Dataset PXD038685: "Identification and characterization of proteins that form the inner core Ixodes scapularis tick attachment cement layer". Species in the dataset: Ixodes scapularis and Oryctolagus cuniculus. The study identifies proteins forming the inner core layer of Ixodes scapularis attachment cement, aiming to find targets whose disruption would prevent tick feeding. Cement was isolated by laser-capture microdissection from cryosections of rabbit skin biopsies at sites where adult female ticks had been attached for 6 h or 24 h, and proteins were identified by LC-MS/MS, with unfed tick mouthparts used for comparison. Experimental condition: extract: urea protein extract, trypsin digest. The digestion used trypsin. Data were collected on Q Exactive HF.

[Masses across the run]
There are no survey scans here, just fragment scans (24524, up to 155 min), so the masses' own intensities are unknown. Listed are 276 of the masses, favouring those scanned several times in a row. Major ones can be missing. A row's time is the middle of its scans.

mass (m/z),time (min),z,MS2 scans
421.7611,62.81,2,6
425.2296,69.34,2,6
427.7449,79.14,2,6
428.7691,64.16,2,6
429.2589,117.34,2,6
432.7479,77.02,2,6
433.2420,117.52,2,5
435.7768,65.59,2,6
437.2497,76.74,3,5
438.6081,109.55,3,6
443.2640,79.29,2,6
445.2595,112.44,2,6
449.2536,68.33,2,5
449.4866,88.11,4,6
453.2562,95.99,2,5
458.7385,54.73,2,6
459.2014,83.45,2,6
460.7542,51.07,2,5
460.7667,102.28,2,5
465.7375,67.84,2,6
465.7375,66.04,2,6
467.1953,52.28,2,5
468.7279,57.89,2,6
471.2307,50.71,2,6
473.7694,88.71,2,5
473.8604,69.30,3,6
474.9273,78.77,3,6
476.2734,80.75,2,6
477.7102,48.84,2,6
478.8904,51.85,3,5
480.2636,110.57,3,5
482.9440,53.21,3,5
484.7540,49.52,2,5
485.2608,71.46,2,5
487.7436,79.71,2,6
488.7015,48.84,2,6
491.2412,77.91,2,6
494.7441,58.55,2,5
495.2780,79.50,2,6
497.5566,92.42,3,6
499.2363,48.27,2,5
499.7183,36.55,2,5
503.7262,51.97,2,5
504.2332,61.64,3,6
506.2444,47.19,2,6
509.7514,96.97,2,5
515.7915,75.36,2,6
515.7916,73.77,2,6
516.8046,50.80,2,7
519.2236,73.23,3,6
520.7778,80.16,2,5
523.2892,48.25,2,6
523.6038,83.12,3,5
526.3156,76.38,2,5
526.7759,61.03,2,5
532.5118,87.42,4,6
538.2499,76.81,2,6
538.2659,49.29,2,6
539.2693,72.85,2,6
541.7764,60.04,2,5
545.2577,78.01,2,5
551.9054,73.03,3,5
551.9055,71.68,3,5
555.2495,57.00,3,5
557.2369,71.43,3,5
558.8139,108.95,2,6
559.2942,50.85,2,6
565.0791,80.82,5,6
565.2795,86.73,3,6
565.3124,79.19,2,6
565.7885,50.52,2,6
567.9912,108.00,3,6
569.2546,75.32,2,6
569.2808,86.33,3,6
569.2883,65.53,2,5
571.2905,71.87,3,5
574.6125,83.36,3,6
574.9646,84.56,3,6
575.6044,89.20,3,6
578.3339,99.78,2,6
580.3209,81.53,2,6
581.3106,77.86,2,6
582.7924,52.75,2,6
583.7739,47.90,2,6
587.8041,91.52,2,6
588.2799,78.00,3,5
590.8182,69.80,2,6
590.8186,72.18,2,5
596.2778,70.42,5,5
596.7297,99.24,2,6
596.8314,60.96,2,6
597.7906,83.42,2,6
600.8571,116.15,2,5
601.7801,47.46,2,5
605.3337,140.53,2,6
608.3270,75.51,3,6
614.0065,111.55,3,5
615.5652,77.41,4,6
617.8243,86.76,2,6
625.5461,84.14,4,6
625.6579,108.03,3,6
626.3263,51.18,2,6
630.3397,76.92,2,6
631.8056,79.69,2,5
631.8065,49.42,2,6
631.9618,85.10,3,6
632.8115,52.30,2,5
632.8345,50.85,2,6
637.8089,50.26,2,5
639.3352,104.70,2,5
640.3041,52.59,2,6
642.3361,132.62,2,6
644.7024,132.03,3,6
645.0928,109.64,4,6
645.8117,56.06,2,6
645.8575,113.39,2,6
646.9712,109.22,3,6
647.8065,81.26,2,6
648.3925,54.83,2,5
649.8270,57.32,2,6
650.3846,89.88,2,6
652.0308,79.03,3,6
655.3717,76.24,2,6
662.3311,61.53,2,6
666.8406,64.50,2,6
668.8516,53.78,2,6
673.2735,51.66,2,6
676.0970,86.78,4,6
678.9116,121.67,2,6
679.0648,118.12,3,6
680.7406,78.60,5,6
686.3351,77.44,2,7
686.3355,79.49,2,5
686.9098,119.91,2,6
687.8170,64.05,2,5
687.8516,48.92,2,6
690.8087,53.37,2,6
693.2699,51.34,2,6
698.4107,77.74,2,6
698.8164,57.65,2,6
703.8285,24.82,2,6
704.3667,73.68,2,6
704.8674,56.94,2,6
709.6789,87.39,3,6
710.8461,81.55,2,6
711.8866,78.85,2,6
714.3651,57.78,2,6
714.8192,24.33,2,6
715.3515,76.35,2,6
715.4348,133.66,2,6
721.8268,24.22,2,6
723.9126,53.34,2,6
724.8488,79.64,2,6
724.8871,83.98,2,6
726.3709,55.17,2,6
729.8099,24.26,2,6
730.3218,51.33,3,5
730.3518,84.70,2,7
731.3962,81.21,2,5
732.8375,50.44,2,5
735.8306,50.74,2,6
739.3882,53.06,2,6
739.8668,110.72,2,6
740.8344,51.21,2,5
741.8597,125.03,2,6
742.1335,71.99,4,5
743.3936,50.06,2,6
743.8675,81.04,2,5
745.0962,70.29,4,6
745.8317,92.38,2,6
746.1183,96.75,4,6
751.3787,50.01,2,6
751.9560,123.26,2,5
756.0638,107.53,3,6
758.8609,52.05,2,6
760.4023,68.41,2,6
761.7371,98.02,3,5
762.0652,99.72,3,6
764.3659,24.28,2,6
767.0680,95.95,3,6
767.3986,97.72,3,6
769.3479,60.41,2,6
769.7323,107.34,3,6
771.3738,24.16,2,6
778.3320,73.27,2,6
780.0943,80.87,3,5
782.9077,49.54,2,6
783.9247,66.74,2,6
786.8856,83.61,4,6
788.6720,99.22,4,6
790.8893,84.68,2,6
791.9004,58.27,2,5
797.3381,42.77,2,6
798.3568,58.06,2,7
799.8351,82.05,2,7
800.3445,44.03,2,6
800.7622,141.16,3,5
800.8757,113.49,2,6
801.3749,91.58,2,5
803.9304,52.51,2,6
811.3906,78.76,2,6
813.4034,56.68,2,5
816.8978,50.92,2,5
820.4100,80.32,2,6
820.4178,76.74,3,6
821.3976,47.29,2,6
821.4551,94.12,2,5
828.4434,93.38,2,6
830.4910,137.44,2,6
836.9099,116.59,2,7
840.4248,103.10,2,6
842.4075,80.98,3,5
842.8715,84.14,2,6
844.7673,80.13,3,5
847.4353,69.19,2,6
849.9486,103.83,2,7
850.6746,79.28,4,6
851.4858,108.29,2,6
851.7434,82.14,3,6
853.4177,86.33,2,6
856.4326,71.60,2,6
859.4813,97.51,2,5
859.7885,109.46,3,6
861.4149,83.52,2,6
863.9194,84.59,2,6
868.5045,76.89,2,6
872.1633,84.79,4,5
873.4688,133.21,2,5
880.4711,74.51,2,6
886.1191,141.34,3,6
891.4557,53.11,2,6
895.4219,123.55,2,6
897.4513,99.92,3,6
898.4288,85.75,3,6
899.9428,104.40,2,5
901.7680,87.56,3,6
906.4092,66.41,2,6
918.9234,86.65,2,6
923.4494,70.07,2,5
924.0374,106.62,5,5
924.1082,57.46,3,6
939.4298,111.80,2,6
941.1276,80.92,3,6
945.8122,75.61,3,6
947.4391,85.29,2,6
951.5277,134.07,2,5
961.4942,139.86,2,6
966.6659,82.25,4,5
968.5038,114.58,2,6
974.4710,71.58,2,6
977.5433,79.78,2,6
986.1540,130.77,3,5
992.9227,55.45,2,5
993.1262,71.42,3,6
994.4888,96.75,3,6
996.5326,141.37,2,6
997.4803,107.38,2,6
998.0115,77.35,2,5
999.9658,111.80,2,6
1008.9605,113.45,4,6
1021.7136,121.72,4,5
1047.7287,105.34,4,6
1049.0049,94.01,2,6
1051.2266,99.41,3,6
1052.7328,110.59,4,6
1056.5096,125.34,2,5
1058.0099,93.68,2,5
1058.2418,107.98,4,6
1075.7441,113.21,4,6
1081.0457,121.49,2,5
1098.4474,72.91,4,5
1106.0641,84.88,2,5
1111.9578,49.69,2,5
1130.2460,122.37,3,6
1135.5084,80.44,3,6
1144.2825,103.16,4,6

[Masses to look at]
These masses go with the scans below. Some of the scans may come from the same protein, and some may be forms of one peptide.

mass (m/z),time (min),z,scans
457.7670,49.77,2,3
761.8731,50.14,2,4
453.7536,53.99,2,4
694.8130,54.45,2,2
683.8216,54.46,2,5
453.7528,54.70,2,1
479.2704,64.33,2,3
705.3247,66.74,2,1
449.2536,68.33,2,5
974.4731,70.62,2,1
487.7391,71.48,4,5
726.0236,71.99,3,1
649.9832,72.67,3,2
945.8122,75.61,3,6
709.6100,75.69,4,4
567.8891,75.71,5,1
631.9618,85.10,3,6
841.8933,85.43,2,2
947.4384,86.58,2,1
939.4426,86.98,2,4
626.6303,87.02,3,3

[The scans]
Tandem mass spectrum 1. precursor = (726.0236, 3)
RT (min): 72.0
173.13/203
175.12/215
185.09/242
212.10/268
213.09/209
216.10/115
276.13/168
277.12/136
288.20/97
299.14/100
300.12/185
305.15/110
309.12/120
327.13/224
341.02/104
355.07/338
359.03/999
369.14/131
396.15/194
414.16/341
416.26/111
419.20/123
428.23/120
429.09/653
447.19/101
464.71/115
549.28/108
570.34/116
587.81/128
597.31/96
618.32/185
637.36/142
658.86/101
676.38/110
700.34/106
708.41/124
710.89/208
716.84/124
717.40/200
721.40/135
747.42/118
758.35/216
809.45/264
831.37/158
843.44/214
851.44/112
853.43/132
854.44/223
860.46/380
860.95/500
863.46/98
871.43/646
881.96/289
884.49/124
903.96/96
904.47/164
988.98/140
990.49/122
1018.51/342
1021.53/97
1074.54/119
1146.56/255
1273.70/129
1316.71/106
Leading candidate: no confident match

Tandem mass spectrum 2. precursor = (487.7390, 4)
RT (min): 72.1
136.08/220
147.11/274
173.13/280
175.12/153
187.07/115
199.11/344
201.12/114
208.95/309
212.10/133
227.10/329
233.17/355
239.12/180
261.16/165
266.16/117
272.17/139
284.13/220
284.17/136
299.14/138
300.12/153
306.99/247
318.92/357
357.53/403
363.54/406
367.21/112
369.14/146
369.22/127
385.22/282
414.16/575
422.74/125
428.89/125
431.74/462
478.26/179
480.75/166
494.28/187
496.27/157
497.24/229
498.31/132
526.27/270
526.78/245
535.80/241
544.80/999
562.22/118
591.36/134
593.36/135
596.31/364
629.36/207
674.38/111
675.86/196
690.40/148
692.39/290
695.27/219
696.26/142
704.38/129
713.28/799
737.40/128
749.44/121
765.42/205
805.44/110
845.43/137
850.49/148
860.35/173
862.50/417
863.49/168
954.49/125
Leading candidate: DPNSPSDFPEGLGHITHK
Assignment confidence: confident
From: Lysosomal acid phosphatase, putative (8028036, B7PCV9)
Identified fragments: 147.11 -> y1, 284.17 -> y2, 385.22 -> y3, 498.31 -> y4, 692.39 -> y6, 862.50 -> y8, 496.27 -> y9^2, 544.80 -> y10^2, 363.54 -> y10^3, 414.16 -> b4, 713.28 -> b7, 860.35 -> b8, 266.16 -> y2-18, 367.21 -> y3-18, 674.38 -> y6-18, 422.74 -> y8-18^2, 535.80 -> y10-18^2, 695.27 -> b7-18, 696.26 -> b7-17, 299.14 -> a3, 187.07 -> EG internal, 199.11 -> PE-28 internal, 212.10 -> PN internal, 227.10 -> PE internal, 239.12 -> TH internal, 284.13 -> PEG internal, 300.12 -> PSD internal

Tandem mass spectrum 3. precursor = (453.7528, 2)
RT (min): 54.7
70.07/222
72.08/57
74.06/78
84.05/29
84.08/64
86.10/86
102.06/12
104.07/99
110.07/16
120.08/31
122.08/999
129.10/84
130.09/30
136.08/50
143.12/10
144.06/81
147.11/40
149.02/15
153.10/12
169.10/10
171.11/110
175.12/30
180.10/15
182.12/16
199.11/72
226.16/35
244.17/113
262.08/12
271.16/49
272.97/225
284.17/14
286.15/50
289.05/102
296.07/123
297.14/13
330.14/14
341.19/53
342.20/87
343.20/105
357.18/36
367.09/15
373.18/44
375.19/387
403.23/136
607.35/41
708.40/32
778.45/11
Leading candidate: TPTSLYPK
Assignment confidence: confident
From: Lysosomal acid phosphatase, putative (8028036, B7PCV9)
Identified fragments: 147.11 -> y1, 244.17 -> y2, 607.35 -> y5, 708.40 -> y6, 403.23 -> y7^2, 199.11 -> b2, 129.10 -> y1-18, 130.09 -> y1-17, 226.16 -> y2-18, 74.06 -> a1, 171.11 -> a2, 70.07 -> Imm-P, 84.08 -> Imm-K-17, 86.10 -> Imm-L/I, 136.08 -> Imm-Y

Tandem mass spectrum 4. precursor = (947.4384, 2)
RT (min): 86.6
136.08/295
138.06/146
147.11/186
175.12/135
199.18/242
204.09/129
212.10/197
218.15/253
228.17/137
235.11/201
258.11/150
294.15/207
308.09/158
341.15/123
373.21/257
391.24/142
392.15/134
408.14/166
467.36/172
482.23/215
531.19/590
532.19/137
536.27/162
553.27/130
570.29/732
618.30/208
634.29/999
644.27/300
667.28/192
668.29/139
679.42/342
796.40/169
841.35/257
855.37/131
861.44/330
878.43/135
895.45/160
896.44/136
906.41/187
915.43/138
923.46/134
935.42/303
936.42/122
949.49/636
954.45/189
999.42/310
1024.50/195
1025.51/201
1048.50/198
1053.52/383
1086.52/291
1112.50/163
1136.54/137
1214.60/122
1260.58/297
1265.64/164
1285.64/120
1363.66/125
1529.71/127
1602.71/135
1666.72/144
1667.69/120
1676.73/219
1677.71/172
Leading candidate: VKYEDFLSYDPNEM[Oxidation]K
Assignment confidence: confident
From: Lysosomal acid phosphatase, putative (8028036, B7PCV9)
Identified fragments: 147.11 -> y1, 294.15 -> y2, 634.29 -> y5, 999.42 -> y8, 1112.50 -> y9, 1666.72 -> y13, 228.17 -> b2, 391.24 -> b3, 895.45 -> b7, 1260.58 -> b10, 570.29 -> y5-64, 1048.50 -> y9-64, 1602.71 -> y13-64, 878.43 -> b7-17, 341.15 -> PNE internal, 392.15 -> EDF internal, 408.14 -> YED internal, 136.08 -> Imm-Y

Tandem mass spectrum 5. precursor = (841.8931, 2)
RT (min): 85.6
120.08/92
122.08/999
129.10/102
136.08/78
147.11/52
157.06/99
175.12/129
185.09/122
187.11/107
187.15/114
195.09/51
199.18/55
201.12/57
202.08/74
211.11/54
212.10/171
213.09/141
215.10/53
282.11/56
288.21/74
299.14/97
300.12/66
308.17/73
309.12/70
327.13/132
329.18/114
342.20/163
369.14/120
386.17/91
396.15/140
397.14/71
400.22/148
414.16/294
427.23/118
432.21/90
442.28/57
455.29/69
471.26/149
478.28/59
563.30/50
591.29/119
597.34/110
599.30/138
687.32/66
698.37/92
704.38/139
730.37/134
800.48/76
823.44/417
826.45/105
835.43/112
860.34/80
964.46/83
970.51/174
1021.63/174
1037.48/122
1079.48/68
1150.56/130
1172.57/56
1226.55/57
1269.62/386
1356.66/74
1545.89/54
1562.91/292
Compared with scan 2, the neutral mass is about 265.16 Da lighter. The peaks in common include scan 2's b4 and b8. Moved by the same mass: that scan's y6 to 427.23 (y4 here), y8 to 597.34 (y6 here).
Leading candidate: DPNSPSDFPEGLGHIT
Assignment confidence: confident
From: Lysosomal acid phosphatase, putative (8028036, B7PCV9)
Identified fragments: 427.23 -> y4, 597.34 -> y6, 823.44 -> y8, 970.51 -> y9, 1172.57 -> y11, 1269.62 -> y12, 1356.66 -> y13, 213.09 -> b2, 327.13 -> b3, 414.16 -> b4, 860.34 -> b8, 309.12 -> b3-18, 396.15 -> b4-18, 397.14 -> b4-17, 185.09 -> a2, 299.14 -> a3, 386.17 -> a4, 282.11 -> PSD-18 internal, 300.12 -> PSD internal, 308.17 -> LGH internal, 591.29 -> PEGLGH internal, 120.08 -> Imm-F

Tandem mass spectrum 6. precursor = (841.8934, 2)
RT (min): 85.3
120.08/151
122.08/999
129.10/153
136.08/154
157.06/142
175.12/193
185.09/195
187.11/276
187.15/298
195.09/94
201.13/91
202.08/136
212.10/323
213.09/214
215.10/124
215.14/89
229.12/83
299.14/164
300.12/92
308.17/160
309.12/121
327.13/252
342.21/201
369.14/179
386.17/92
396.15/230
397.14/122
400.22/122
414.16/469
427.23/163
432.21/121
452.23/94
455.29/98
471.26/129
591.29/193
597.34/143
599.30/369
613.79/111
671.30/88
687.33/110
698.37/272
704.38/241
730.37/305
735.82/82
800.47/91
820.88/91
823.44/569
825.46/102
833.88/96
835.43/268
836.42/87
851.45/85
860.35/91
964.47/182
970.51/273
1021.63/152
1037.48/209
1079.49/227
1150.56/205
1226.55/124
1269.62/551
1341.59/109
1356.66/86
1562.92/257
Same precursor as scan 5 and at about the same time. Shared peaks include scan 5's b4, b8, y4, y6, y8, y9, y12 and y13.
Leading candidate: DPNSPSDFPEGLGHIT
Assignment confidence: fairly confident
From: Lysosomal acid phosphatase, putative (8028036, B7PCV9)
Identified fragments: 427.23 -> y4, 597.34 -> y6, 823.44 -> y8, 970.51 -> y9, 1269.62 -> y12, 1356.66 -> y13, 213.09 -> b2, 327.13 -> b3, 414.16 -> b4, 860.35 -> b8, 215.14 -> y2-18, 309.12 -> b3-18, 396.15 -> b4-18, 397.14 -> b4-17, 185.09 -> a2, 299.14 -> a3, 386.17 -> a4, 300.12 -> PSD internal, 308.17 -> LGH internal, 591.29 -> PEGLGH internal, 120.08 -> Imm-F

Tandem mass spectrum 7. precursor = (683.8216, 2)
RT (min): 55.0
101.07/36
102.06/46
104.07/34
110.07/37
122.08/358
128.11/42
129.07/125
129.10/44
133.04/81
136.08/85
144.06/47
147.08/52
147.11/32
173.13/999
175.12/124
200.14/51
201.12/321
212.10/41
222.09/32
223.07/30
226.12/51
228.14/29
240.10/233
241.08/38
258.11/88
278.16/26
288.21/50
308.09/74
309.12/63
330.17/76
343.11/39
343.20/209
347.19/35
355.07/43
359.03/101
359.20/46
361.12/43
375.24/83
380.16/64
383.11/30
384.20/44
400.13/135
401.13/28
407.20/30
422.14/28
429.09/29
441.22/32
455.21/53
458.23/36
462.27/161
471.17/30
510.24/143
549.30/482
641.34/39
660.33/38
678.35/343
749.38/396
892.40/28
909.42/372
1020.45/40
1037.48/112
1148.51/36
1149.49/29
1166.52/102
Leading candidate: SIEQC[Carbamidomethyl]AESSSLR
Assignment confidence: confident
From: Lysosomal acid phosphatase, putative (8028036, B7PCV9)
Identified fragments: 175.12 -> y1, 288.21 -> y2, 375.24 -> y3, 462.27 -> y4, 549.30 -> y5, 678.35 -> y6, 749.38 -> y7, 909.42 -> y8, 455.21 -> y8^2, 1037.48 -> y9, 1166.52 -> y10, 201.12 -> b2, 330.17 -> b3, 458.23 -> b4, 660.33 -> y6-18, 892.40 -> y8-17, 1020.45 -> y9-17, 510.24 -> y9-18^2, 1148.51 -> y10-18, 1149.49 -> y10-17, 173.13 -> a2, 240.10 -> EQ-18 internal, 258.11 -> EQ internal, 343.11 -> C[Carbamidomethyl]AE-18 internal, 361.12 -> C[Carbamidomethyl]AE internal, 101.07 -> Imm-Q, 102.06 -> Imm-E, 133.04 -> Imm-C(cam)

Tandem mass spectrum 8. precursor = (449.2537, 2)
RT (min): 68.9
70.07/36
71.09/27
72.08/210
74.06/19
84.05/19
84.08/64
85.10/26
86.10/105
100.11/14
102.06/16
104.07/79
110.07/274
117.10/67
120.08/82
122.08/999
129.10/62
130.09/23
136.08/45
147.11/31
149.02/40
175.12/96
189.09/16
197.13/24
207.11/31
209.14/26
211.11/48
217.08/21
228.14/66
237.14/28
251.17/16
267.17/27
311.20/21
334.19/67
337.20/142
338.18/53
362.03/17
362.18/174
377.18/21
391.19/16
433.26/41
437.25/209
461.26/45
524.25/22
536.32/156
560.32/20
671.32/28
Leading candidate: [Gln->pyro-Glu]-QLHVVYR
Assignment confidence: confident
From: Lysosomal acid phosphatase, putative (8028036, B7PCV9)
Identified fragments: 175.12 -> y1, 338.18 -> y2, 437.25 -> y3, 536.32 -> y4, 337.20 -> y5^2, 362.18 -> b3, 461.26 -> b4, 560.32 -> b5, 207.11 -> b2-18, 84.05 -> a1, 197.13 -> a2, 334.19 -> a3, 433.26 -> a4, 209.14 -> HV-28 internal, 237.14 -> HV internal, 72.08 -> Imm-V, 86.10 -> Imm-L/I, 110.07 -> Imm-H, 136.08 -> Imm-Y

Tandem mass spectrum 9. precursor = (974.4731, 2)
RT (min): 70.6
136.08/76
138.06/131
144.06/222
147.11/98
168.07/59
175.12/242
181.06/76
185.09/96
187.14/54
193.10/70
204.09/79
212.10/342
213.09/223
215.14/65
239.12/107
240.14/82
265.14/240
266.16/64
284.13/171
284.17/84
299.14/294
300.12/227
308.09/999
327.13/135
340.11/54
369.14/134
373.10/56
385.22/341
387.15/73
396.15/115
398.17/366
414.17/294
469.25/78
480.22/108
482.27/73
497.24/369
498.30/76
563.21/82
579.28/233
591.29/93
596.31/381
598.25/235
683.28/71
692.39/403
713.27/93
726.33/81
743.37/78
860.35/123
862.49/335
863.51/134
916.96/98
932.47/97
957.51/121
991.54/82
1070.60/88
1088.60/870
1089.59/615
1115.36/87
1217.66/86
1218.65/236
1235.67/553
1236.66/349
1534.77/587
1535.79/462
The same neutral mass as scan 2, in a different charge state, but 2 min earlier. The peaks in common include scan 2's b7, b8, y1, y2, y3, y4, y6 and y8.
Leading candidate: DPNSPSDFPEGLGHITHK
Assignment confidence: confident
From: Lysosomal acid phosphatase, putative (8028036, B7PCV9)
Identified fragments: 147.11 -> y1, 284.17 -> y2, 385.22 -> y3, 498.30 -> y4, 692.39 -> y6, 862.49 -> y8, 991.54 -> y9, 1088.60 -> y10, 1235.67 -> y11, 1534.77 -> y14, 916.96 -> y17^2, 213.09 -> b2, 327.13 -> b3, 414.17 -> b4, 598.25 -> b6, 713.27 -> b7, 860.35 -> b8, 266.16 -> y2-18, 1217.66 -> y11-18, 1218.65 -> y11-17, 396.15 -> b4-18, 185.09 -> a2, 299.14 -> a3, 187.14 -> IT-28 internal, 212.10 -> PN internal, 215.14 -> IT internal, 239.12 -> TH internal, 284.13 -> PEG internal, 300.12 -> PSD internal, 387.15 -> SPSD internal, 591.29 -> PEGLGH internal

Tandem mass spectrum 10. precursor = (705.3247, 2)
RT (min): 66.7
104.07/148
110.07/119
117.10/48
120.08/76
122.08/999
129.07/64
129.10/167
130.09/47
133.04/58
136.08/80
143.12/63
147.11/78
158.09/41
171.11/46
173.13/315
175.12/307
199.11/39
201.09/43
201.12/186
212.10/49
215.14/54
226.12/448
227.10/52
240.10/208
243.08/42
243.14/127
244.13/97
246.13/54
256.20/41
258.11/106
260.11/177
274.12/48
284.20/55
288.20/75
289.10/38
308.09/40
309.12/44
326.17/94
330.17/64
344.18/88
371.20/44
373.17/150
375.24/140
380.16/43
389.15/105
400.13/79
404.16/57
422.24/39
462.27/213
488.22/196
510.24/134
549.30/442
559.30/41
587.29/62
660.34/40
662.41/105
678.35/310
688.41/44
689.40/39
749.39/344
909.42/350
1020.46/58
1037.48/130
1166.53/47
Compared with scan 7, the neutral mass is about 43.01 Da heavier. Shared peaks include that scan's y3, y4, y5, y6, y7, y8, y9 and y10. Shifted by that mass: that scan's b2 to 244.13, b3 to 373.17.
Leading candidate: [Carbamyl]-SIEQC[Carbamidomethyl]AESSSLR
Assignment confidence: fairly confident
From: Lysosomal acid phosphatase, putative (8028036, B7PCV9)
Identified fragments: 175.12 -> y1, 288.20 -> y2, 375.24 -> y3, 462.27 -> y4, 549.30 -> y5, 678.35 -> y6, 749.39 -> y7, 909.42 -> y8, 1037.48 -> y9, 1166.53 -> y10, 244.13 -> b2, 373.17 -> b3, 158.09 -> y1-17, 660.34 -> y6-18, 1020.46 -> y9-17, 510.24 -> y9-18^2, 226.12 -> b2-18, 173.13 -> SL-28 internal, 201.09 -> AE internal, 201.12 -> SL internal, 215.14 -> IE-28 internal, 240.10 -> EQ-18 internal, 243.14 -> IE internal, 258.11 -> EQ internal, 289.10 -> QC[Carbamidomethyl] internal, 371.20 -> IEQ internal, 133.04 -> Imm-C(cam)

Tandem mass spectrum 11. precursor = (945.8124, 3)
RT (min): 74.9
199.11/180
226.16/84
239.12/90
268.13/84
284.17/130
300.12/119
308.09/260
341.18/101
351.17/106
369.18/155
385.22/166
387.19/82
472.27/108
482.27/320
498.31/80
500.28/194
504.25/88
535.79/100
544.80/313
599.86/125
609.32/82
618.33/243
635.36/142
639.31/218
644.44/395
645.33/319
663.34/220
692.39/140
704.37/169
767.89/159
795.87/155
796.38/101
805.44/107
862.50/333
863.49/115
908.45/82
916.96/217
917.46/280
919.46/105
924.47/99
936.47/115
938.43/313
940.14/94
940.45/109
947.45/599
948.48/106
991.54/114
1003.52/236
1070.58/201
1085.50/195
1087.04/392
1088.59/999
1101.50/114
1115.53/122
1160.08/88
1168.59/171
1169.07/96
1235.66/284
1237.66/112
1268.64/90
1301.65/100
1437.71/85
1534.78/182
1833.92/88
Relative to scan 9, this peptide measures about 887.48 Da heavier. The peaks in common include that scan's y4, y6, y8, y9, y10, y11, y14 and y17^2. Moved by the same mass: that scan's b4 to 1301.65 (b12 here).
Leading candidate: TPTSLYPKDPNSPSDFPEGLGHITHK
Assignment confidence: confident
From: Lysosomal acid phosphatase, putative (8028036, B7PCV9)
Identified fragments: 385.22 -> y3, 498.31 -> y4, 692.39 -> y6, 862.50 -> y8, 991.54 -> y9, 1088.59 -> y10, 544.80 -> y10^2, 1235.66 -> y11, 618.33 -> y11^2, 1437.71 -> y13, 1534.78 -> y14, 767.89 -> y14^2, 916.96 -> y17^2, 1087.04 -> y20^2, 1168.59 -> y21^2, 1268.64 -> y23^2, 199.11 -> b2, 387.19 -> b4, 500.28 -> b5, 663.34 -> b6, 1003.52 -> b9, 1301.65 -> b12, 1070.58 -> y10-18, 535.79 -> y10-18^2, 908.45 -> y17-17^2, 1160.08 -> y21-17^2, 369.18 -> b4-18, 482.27 -> b5-18, 645.33 -> b6-18, 940.14 -> p-17^3, 226.16 -> PK internal, 239.12 -> TH internal, 300.12 -> PSD internal, 341.18 -> PKD internal, 504.25 -> YPKD internal, 639.31 -> PKDPNS internal, 917.46 -> y17^2 iso1

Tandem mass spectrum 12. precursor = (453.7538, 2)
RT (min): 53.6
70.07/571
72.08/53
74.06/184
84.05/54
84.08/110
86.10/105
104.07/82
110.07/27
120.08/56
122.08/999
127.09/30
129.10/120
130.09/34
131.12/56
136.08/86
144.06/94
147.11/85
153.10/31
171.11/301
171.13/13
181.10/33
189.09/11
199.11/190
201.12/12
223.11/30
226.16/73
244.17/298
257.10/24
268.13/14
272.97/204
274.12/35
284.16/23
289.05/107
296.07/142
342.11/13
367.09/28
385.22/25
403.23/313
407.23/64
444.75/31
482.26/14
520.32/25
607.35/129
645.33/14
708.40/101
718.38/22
Same precursor as scan 3. Recurring here: that scan's b2, y1, y2, y5, y6 and y7^2.
Leading candidate: TPTSLYPK
Assignment confidence: confident
From: Lysosomal acid phosphatase, putative (8028036, B7PCV9)
Identified fragments: 147.11 -> y1, 244.17 -> y2, 407.23 -> y3, 520.32 -> y4, 607.35 -> y5, 708.40 -> y6, 403.23 -> y7^2, 199.11 -> b2, 129.10 -> y1-18, 130.09 -> y1-17, 226.16 -> y2-18, 181.10 -> b2-18, 482.26 -> b5-18, 645.33 -> b6-18, 74.06 -> a1, 171.11 -> a2, 444.75 -> p-18^2, 189.09 -> TS internal, 201.12 -> SL internal, 70.07 -> Imm-P, 84.08 -> Imm-K-17, 86.10 -> Imm-L/I, 136.08 -> Imm-Y

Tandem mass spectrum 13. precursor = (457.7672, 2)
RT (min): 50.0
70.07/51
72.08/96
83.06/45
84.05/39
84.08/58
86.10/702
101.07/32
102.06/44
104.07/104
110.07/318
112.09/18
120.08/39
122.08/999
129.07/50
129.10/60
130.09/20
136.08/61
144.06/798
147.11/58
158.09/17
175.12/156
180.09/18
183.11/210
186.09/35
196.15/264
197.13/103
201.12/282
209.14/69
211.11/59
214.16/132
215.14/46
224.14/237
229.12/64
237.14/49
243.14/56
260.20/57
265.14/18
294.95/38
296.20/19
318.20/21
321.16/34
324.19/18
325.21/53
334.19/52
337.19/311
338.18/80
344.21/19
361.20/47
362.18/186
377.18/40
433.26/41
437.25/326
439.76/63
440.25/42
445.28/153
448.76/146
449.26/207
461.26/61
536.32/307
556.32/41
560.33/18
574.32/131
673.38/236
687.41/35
Against scan 8, the neutral mass is about 17.03 Da heavier. The peaks in common include that scan's y1, y2, y3, y4 and y5^2.
Leading candidate: QLHVVYR
Assignment confidence: confident
From: Lysosomal acid phosphatase, putative (8028036, B7PCV9)
Identified fragments: 175.12 -> y1, 338.18 -> y2, 437.25 -> y3, 536.32 -> y4, 673.38 -> y5, 337.19 -> y5^2, 158.09 -> y1-17, 321.16 -> y2-17, 224.14 -> b2-18, 361.20 -> b3-18, 362.18 -> b3-17, 461.26 -> b4-17, 101.07 -> a1, 214.16 -> a2, 448.76 -> p-18^2, 449.26 -> p-17^2, 209.14 -> HV-28 internal, 237.14 -> HV internal, 72.08 -> Imm-V, 84.05 -> Imm-Q-17, 86.10 -> Imm-L/I, 110.07 -> Imm-H, 112.09 -> Imm-R-17, 136.08 -> Imm-Y

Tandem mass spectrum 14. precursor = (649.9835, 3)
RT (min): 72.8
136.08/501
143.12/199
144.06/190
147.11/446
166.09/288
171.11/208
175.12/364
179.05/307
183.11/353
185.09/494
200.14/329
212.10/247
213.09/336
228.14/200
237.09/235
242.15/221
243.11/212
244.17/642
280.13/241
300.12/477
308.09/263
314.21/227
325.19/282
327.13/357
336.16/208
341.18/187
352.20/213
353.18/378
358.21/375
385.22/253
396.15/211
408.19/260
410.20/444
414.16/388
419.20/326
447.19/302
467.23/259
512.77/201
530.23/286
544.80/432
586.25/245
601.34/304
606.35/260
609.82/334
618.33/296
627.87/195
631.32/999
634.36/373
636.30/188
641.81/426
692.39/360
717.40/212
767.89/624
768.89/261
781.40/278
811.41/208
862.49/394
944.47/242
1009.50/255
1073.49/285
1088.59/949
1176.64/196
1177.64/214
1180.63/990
Same neutral mass as scan 2, in a different charge state. Shared peaks include scan 2's b4, y1, y3, y6, y8 and y10^2.
Leading candidate: DPNSPSDFPEGLGHITHK
Assignment confidence: confident
From: Lysosomal acid phosphatase, putative (8028036, B7PCV9)
Identified fragments: 147.11 -> y1, 385.22 -> y3, 692.39 -> y6, 862.49 -> y8, 1088.59 -> y10, 544.80 -> y10^2, 618.33 -> y11^2, 767.89 -> y14^2, 811.41 -> y15^2, 213.09 -> b2, 327.13 -> b3, 414.16 -> b4, 609.82 -> y11-17^2, 396.15 -> b4-18, 185.09 -> a2, 228.14 -> GLG internal, 300.12 -> PSD internal, 352.20 -> HIT internal, 447.19 -> PSDF internal

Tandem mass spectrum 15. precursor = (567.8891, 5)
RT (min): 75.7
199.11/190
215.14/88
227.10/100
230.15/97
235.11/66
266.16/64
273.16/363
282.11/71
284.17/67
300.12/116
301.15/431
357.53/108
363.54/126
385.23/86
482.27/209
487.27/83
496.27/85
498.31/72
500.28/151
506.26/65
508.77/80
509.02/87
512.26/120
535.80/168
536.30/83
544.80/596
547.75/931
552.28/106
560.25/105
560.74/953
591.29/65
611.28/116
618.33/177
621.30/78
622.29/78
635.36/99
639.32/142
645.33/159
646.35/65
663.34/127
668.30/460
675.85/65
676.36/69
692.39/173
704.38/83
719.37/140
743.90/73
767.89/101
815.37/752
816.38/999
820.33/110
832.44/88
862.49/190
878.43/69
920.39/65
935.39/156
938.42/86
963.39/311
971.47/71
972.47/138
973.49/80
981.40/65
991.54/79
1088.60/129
Same neutral mass as scan 11, at another charge. Shared peaks include scan 11's y4, y6, y8, y9, y10, y10^2, y11^2 and y14^2.
Leading candidate: TPTSLYPKDPNSPSDFPEGLGHITHK
Assignment confidence: confident
From: Lysosomal acid phosphatase, putative (8028036, B7PCV9)
Identified fragments: 284.17 -> y2, 385.23 -> y3, 498.31 -> y4, 692.39 -> y6, 862.49 -> y8, 991.54 -> y9, 496.27 -> y9^2, 1088.60 -> y10, 544.80 -> y10^2, 363.54 -> y10^3, 618.33 -> y11^2, 675.85 -> y12^2, 719.37 -> y13^2, 767.89 -> y14^2, 512.26 -> y14^3, 199.11 -> b2, 500.28 -> b5, 663.34 -> b6, 266.16 -> y2-18, 487.27 -> y9-18^2, 535.80 -> y10-18^2, 482.27 -> b5-18, 645.33 -> b6-18, 282.11 -> PSD-18 internal, 300.12 -> PSD internal, 552.28 -> PKDPN internal, 591.29 -> PEGLGH internal, 639.32 -> PKDPNS internal

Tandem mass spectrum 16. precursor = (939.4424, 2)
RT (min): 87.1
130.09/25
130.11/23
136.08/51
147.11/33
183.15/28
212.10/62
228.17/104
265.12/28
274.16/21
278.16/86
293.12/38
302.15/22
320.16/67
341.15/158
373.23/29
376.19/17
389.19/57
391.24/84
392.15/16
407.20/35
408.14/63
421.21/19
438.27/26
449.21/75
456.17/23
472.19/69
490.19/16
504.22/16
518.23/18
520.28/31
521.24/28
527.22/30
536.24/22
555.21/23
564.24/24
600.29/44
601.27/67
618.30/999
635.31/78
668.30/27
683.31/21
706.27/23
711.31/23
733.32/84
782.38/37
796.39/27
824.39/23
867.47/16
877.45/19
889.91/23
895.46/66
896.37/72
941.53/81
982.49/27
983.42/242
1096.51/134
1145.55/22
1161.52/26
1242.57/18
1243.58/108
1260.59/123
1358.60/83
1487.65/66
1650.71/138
Relative to scan 4, the neutral mass is about 15.99 Da lighter. The peaks in common include scan 4's b2, b3, b7, b10 and y1. Shifted by that mass: that scan's y2 to 278.16, y5 to 618.30, y8 to 983.42, y9 to 1096.51, y13 to 1650.71.
Leading candidate: VKYEDFLSYDPNEMK
Assignment confidence: confident
From: Lysosomal acid phosphatase, putative (8028036, B7PCV9)
Identified fragments: 147.11 -> y1, 278.16 -> y2, 407.20 -> y3, 618.30 -> y5, 733.32 -> y6, 983.42 -> y8, 1096.51 -> y9, 1243.58 -> y10, 1358.60 -> y11, 1487.65 -> y12, 1650.71 -> y13, 889.91 -> y14^2, 228.17 -> b2, 391.24 -> b3, 520.28 -> b4, 635.31 -> b5, 782.38 -> b6, 895.46 -> b7, 982.49 -> b8, 1145.55 -> b9, 1260.59 -> b10, 130.09 -> y1-17, 389.19 -> y3-18, 504.22 -> y4-17, 600.29 -> y5-18, 601.27 -> y5-17, 373.23 -> b3-18, 877.45 -> b7-18, 1242.57 -> b10-18, 867.47 -> a7, 212.10 -> PN internal, 265.12 -> YE-28 internal, 293.12 -> YE internal, 341.15 -> PNE internal, 376.19 -> DFL internal, 392.15 -> EDF internal, 408.14 -> YED internal, 421.21 -> KYE internal, 456.17 -> DPNE internal, 472.19 -> PNEM internal, 536.24 -> KYED internal, 555.21 -> YEDF internal, 136.08 -> Imm-Y

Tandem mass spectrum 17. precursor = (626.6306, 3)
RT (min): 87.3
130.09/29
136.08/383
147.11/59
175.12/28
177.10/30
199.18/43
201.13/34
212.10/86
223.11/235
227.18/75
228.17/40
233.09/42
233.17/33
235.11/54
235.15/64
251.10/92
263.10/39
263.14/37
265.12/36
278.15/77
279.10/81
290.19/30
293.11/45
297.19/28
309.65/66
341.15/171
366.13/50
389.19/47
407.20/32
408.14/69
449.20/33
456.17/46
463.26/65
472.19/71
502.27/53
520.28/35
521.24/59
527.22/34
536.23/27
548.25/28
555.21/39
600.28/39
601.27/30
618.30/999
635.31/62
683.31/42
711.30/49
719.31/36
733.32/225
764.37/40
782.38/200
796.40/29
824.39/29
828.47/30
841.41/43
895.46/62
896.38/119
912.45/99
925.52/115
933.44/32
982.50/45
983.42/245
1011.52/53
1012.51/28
The same neutral mass as scan 16, at another charge and at about the same time. Recurring here: scan 16's b7, b8, y1, y2, y3, y5, y6 and y8.
Leading candidate: VKYEDFLSYDPNEMK
Assignment confidence: confident
From: Lysosomal acid phosphatase, putative (8028036, B7PCV9)
Identified fragments: 147.11 -> y1, 278.15 -> y2, 407.20 -> y3, 521.24 -> y4, 618.30 -> y5, 309.65 -> y5^2, 733.32 -> y6, 896.38 -> y7, 983.42 -> y8, 228.17 -> b2, 520.28 -> b4, 635.31 -> b5, 782.38 -> b6, 895.46 -> b7, 982.50 -> b8, 130.09 -> y1-17, 389.19 -> y3-18, 600.28 -> y5-18, 601.27 -> y5-17, 502.27 -> b4-18, 764.37 -> b6-18, 201.13 -> LS internal, 212.10 -> PN internal, 223.11 -> SY-28 internal, 233.09 -> SY-18 internal, 235.11 -> DF-28 internal, 251.10 -> SY internal, 263.10 -> DF internal, 265.12 -> YE-28 internal, 279.10 -> YD internal, 293.11 -> YE internal, 341.15 -> PNE internal, 366.13 -> SYD internal, 408.14 -> YED internal, 456.17 -> DPNE internal, 472.19 -> PNEM internal, 555.21 -> YEDF internal, 136.08 -> Imm-Y

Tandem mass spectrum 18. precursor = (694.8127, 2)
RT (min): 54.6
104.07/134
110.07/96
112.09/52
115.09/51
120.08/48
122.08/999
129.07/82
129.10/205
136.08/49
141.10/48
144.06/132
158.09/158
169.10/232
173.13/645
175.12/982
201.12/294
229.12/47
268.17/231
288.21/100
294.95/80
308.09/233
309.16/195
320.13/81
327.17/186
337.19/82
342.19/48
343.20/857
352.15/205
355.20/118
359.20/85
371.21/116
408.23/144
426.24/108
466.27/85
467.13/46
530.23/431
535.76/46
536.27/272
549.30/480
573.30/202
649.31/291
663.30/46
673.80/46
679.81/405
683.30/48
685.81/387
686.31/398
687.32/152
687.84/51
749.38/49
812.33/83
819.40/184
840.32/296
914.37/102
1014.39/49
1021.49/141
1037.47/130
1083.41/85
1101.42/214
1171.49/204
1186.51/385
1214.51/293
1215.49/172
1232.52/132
Against scan 7, the neutral mass is about 21.98 Da heavier. The peaks in common include scan 7's b2, y1, y2, y5, y7 and y9. Moved by the same mass: scan 7's b3 to 352.15.
Leading candidate: SIEQC[Carbamidomethyl]AESSSLR with a sodium ion in place of a proton (+21.982 Da) (unlocalised)
Assignment confidence: fairly confident
From: Lysosomal acid phosphatase, putative (8028036, B7PCV9)
Identified fragments: 175.12 -> y1, 288.21 -> y2, 549.30 -> y5, 749.38 -> y7, 1037.47 -> y9, 201.12 -> b2, 352.15 -> b3, 840.32 -> b7, 1014.39 -> b9, 1101.42 -> b10, 1214.51 -> b11, 158.09 -> y1-17, 1083.41 -> b10-18, 173.13 -> a2, 812.33 -> a7, 1186.51 -> a11, 685.81 -> p-18^2, 112.09 -> Imm-R-17, 686.31 -> p-18^2 iso1

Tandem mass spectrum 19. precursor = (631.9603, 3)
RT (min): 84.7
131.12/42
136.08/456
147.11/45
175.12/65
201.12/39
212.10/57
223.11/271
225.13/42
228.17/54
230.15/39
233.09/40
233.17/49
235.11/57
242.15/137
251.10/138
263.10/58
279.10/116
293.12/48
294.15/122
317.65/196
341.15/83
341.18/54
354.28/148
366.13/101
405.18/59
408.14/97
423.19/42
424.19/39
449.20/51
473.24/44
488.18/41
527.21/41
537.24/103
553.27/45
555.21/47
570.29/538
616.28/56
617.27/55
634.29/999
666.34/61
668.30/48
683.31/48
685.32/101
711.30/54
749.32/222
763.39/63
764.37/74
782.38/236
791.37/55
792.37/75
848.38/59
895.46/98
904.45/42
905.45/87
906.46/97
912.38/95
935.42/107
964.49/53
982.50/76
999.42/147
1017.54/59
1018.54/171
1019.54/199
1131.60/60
The same neutral mass as scan 4, in a different charge state, but 2 min earlier. The peaks in common include scan 4's b2, b7, y1, y2, y5 and y8.
Leading candidate: VKYEDFLSYDPNEM[Oxidation]K
Assignment confidence: confident
From: Lysosomal acid phosphatase, putative (8028036, B7PCV9)
Identified fragments: 147.11 -> y1, 294.15 -> y2, 423.19 -> y3, 537.24 -> y4, 634.29 -> y5, 317.65 -> y5^2, 749.32 -> y6, 912.38 -> y7, 999.42 -> y8, 228.17 -> b2, 782.38 -> b6, 895.46 -> b7, 982.50 -> b8, 230.15 -> y2-64, 405.18 -> y3-18, 473.24 -> y4-64, 570.29 -> y5-64, 616.28 -> y5-18, 685.32 -> y6-64, 848.38 -> y7-64, 935.42 -> y8-64, 764.37 -> b6-18, 964.49 -> b8-18, 201.12 -> LS internal, 212.10 -> PN internal, 223.11 -> SY-28 internal, 233.09 -> SY-18 internal, 235.11 -> DF-28 internal, 251.10 -> SY internal, 263.10 -> DF internal, 279.10 -> YD internal, 293.12 -> YE internal, 341.15 -> PNE internal, 366.13 -> SYD internal, 408.14 -> YED internal, 488.18 -> PNEM[Oxidation] internal, 555.21 -> YEDF internal, 136.08 -> Imm-Y

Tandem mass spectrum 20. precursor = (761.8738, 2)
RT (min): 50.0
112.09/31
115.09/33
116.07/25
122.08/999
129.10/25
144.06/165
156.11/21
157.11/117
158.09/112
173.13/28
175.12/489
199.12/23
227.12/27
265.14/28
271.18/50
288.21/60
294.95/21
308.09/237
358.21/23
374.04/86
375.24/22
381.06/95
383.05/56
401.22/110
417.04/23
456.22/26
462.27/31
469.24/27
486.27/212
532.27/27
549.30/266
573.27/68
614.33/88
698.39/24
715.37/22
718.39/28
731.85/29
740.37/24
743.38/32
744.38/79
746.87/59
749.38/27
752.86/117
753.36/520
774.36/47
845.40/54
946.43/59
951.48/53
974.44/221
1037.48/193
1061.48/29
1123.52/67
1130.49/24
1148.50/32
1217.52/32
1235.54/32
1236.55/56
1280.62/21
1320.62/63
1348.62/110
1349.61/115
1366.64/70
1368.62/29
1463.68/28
Against scan 7, the neutral mass is about 156.10 Da heavier. The peaks in common include scan 7's y1, y2, y3, y4, y5, y7 and y9. Shifted by that mass: that scan's b3 to 486.27 (b4 here), b4 to 614.33 (b5 here).
Leading candidate: RSIEQC[Carbamidomethyl]AESSSLR
Assignment confidence: confident
From: Lysosomal acid phosphatase, putative (8028036, B7PCV9)
Identified fragments: 175.12 -> y1, 288.21 -> y2, 375.24 -> y3, 462.27 -> y4, 549.30 -> y5, 749.38 -> y7, 1037.48 -> y9, 1366.64 -> y12, 486.27 -> b4, 614.33 -> b5, 774.36 -> b6, 845.40 -> b7, 974.44 -> b8, 1061.48 -> b9, 1148.50 -> b10, 1235.54 -> b11, 1348.62 -> b12, 157.11 -> y1-18, 158.09 -> y1-17, 271.18 -> y2-17, 358.21 -> y3-17, 532.27 -> y5-17, 1349.61 -> y12-17, 227.12 -> b2-17, 469.24 -> b4-17, 1130.49 -> b10-18, 1217.52 -> b11-18, 752.86 -> p-18^2, 753.36 -> p-17^2, 112.09 -> Imm-R-17

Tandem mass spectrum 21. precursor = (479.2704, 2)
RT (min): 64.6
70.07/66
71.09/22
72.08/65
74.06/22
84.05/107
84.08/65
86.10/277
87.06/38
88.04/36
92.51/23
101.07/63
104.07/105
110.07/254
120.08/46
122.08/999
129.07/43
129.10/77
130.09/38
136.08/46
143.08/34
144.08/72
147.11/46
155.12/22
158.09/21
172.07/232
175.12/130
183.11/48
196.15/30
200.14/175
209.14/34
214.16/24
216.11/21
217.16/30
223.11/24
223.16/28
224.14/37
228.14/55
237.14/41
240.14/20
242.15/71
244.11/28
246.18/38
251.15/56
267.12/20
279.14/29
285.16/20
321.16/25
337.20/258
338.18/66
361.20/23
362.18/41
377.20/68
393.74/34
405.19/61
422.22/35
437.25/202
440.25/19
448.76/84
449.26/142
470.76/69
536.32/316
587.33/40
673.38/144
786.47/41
Against scan 13, this peptide measures about 43.01 Da heavier. Recurring here: scan 13's y1, y2, y3, y4, y5 and y5^2.
Leading candidate: [Carbamyl]-QLHVVYR
Assignment confidence: fairly confident
From: Lysosomal acid phosphatase, putative (8028036, B7PCV9)
Identified fragments: 175.12 -> y1, 338.18 -> y2, 437.25 -> y3, 536.32 -> y4, 673.38 -> y5, 337.20 -> y5^2, 786.47 -> y6, 393.74 -> y6^2, 172.07 -> b1, 285.16 -> b2, 422.22 -> b3, 158.09 -> y1-17, 321.16 -> y2-17, 405.19 -> b3-17, 144.08 -> a1, 470.76 -> p-17^2, 209.14 -> HV-28 internal, 223.16 -> LH-28 internal, 237.14 -> HV internal, 251.15 -> LH internal, 72.08 -> Imm-V, 84.05 -> Imm-Q-17, 86.10 -> Imm-L/I, 101.07 -> Imm-Q, 110.07 -> Imm-H, 136.08 -> Imm-Y

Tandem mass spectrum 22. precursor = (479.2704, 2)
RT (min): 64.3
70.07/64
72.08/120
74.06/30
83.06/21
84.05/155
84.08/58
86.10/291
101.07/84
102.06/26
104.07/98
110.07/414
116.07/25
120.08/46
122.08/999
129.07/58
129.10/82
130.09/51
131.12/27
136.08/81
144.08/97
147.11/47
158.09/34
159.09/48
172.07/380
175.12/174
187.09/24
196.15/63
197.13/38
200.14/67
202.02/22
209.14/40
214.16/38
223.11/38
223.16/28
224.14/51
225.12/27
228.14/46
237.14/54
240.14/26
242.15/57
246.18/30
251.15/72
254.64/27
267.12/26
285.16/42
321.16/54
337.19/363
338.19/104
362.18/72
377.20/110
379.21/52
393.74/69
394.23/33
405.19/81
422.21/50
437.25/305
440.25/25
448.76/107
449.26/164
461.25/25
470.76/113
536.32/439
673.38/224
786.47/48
Same precursor as scan 21 and at about the same time. The peaks in common include scan 21's y1, y2, y3, y4, y5, y5^2, y6 and y6^2.
Leading candidate: [Carbamyl]-QLHVVYR
Assignment confidence: fairly confident
From: Lysosomal acid phosphatase, putative (8028036, B7PCV9)
Identified fragments: 175.12 -> y1, 338.19 -> y2, 437.25 -> y3, 536.32 -> y4, 673.38 -> y5, 337.19 -> y5^2, 786.47 -> y6, 393.74 -> y6^2, 172.07 -> b1, 285.16 -> b2, 422.21 -> b3, 158.09 -> y1-17, 321.16 -> y2-17, 405.19 -> b3-17, 144.08 -> a1, 470.76 -> p-17^2, 209.14 -> HV-28 internal, 223.16 -> LH-28 internal, 237.14 -> HV internal, 251.15 -> LH internal, 72.08 -> Imm-V, 84.05 -> Imm-Q-17, 86.10 -> Imm-L/I, 101.07 -> Imm-Q, 110.07 -> Imm-H, 136.08 -> Imm-Y

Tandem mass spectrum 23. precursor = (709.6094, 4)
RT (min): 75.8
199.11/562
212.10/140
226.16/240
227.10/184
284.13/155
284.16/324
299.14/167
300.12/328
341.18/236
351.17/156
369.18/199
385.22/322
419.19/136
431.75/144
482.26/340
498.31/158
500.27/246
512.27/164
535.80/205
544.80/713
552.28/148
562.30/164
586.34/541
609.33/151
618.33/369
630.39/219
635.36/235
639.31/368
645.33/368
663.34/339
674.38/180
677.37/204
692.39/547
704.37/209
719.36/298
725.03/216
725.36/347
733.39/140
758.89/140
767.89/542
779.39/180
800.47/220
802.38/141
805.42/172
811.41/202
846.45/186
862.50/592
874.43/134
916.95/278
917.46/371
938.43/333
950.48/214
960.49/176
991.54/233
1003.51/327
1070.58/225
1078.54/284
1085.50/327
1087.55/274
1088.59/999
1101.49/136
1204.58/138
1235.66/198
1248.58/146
The same neutral mass as scan 15, at another charge and at about the same time. The peaks in common include scan 15's y8, y9, y10, y10^2, y11^2, y13^2, y14^2 and y14^3.
Leading candidate: TPTSLYPKDPNSPSDFPEGLGHITHK
Assignment confidence: confident
From: Lysosomal acid phosphatase, putative (8028036, B7PCV9)
Identified fragments: 385.22 -> y3, 498.31 -> y4, 692.39 -> y6, 862.50 -> y8, 431.75 -> y8^2, 991.54 -> y9, 1088.59 -> y10, 544.80 -> y10^2, 1235.66 -> y11, 618.33 -> y11^2, 719.36 -> y13^2, 767.89 -> y14^2, 512.27 -> y14^3, 811.41 -> y15^2, 916.95 -> y17^2, 725.03 -> y20^3, 779.39 -> y21^3, 199.11 -> b2, 500.27 -> b5, 663.34 -> b6, 1003.51 -> b9, 874.43 -> b16^2, 674.38 -> y6-18, 1070.58 -> y10-18, 535.80 -> y10-18^2, 609.33 -> y11-18^2, 758.89 -> y14-18^2, 369.18 -> b4-18, 482.26 -> b5-18, 645.33 -> b6-18, 212.10 -> PN internal, 226.16 -> PK internal, 227.10 -> PE internal, 284.13 -> PEG internal, 299.14 -> PNS internal, 300.12 -> PSD internal, 341.18 -> PKD internal, 552.28 -> PKDPN internal, 639.31 -> PKDPNS internal, 725.36 -> y20^3 iso1, 917.46 -> y17^2 iso1

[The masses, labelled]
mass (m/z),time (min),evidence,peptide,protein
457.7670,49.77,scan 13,QLHVVYR,"Lysosomal acid phosphatase, putative (B7PCV9)"
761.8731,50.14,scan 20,RSIEQC[Carbamidomethyl]AESSSLR,"Lysosomal acid phosphatase, putative (B7PCV9)"
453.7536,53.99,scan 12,TPTSLYPK,"Lysosomal acid phosphatase, putative (B7PCV9)"
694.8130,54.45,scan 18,"SIEQC[Carbamidomethyl]AESSSLR and a sodium ion in place of a proton (+21.982 Da), position not fixed by the fragments","Lysosomal acid phosphatase, putative (B7PCV9)"
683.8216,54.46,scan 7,SIEQC[Carbamidomethyl]AESSSLR,"Lysosomal acid phosphatase, putative (B7PCV9)"
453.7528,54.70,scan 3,TPTSLYPK,"Lysosomal acid phosphatase, putative (B7PCV9)"
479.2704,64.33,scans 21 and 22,[Carbamyl]-QLHVVYR,"Lysosomal acid phosphatase, putative (B7PCV9)"
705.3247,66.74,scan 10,[Carbamyl]-SIEQC[Carbamidomethyl]AESSSLR,"Lysosomal acid phosphatase, putative (B7PCV9)"
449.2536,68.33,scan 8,[Gln->pyro-Glu]-QLHVVYR,"Lysosomal acid phosphatase, putative (B7PCV9)"
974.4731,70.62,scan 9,DPNSPSDFPEGLGHITHK,"Lysosomal acid phosphatase, putative (B7PCV9)"
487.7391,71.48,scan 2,DPNSPSDFPEGLGHITHK,"Lysosomal acid phosphatase, putative (B7PCV9)"
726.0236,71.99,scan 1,unknown,-
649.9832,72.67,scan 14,DPNSPSDFPEGLGHITHK,"Lysosomal acid phosphatase, putative (B7PCV9)"
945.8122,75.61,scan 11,TPTSLYPKDPNSPSDFPEGLGHITHK,"Lysosomal acid phosphatase, putative (B7PCV9)"
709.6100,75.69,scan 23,TPTSLYPKDPNSPSDFPEGLGHITHK,"Lysosomal acid phosphatase, putative (B7PCV9)"
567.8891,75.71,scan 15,TPTSLYPKDPNSPSDFPEGLGHITHK,"Lysosomal acid phosphatase, putative (B7PCV9)"
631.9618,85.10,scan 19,VKYEDFLSYDPNEM[Oxidation]K,"Lysosomal acid phosphatase, putative (B7PCV9)"
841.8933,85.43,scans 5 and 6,DPNSPSDFPEGLGHIT,"Lysosomal acid phosphatase, putative (B7PCV9)"
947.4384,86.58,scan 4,VKYEDFLSYDPNEM[Oxidation]K,"Lysosomal acid phosphatase, putative (B7PCV9)"
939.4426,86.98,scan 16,VKYEDFLSYDPNEMK,"Lysosomal acid phosphatase, putative (B7PCV9)"
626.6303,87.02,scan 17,VKYEDFLSYDPNEMK,"Lysosomal acid phosphatase, putative (B7PCV9)"

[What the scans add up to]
- Scans 2, 3, 4, 5, 6, 7, 8, 9, 10, 11, 12, 13, 14, 15, 16, 17, 18, 19, 20, 21, 22 and 23: 8 peptides of Lysosomal acid phosphatase, putative (8028036, B7PCV9). These scans cover residues 18-37, 42-67 and 81-95 of its 373 residues.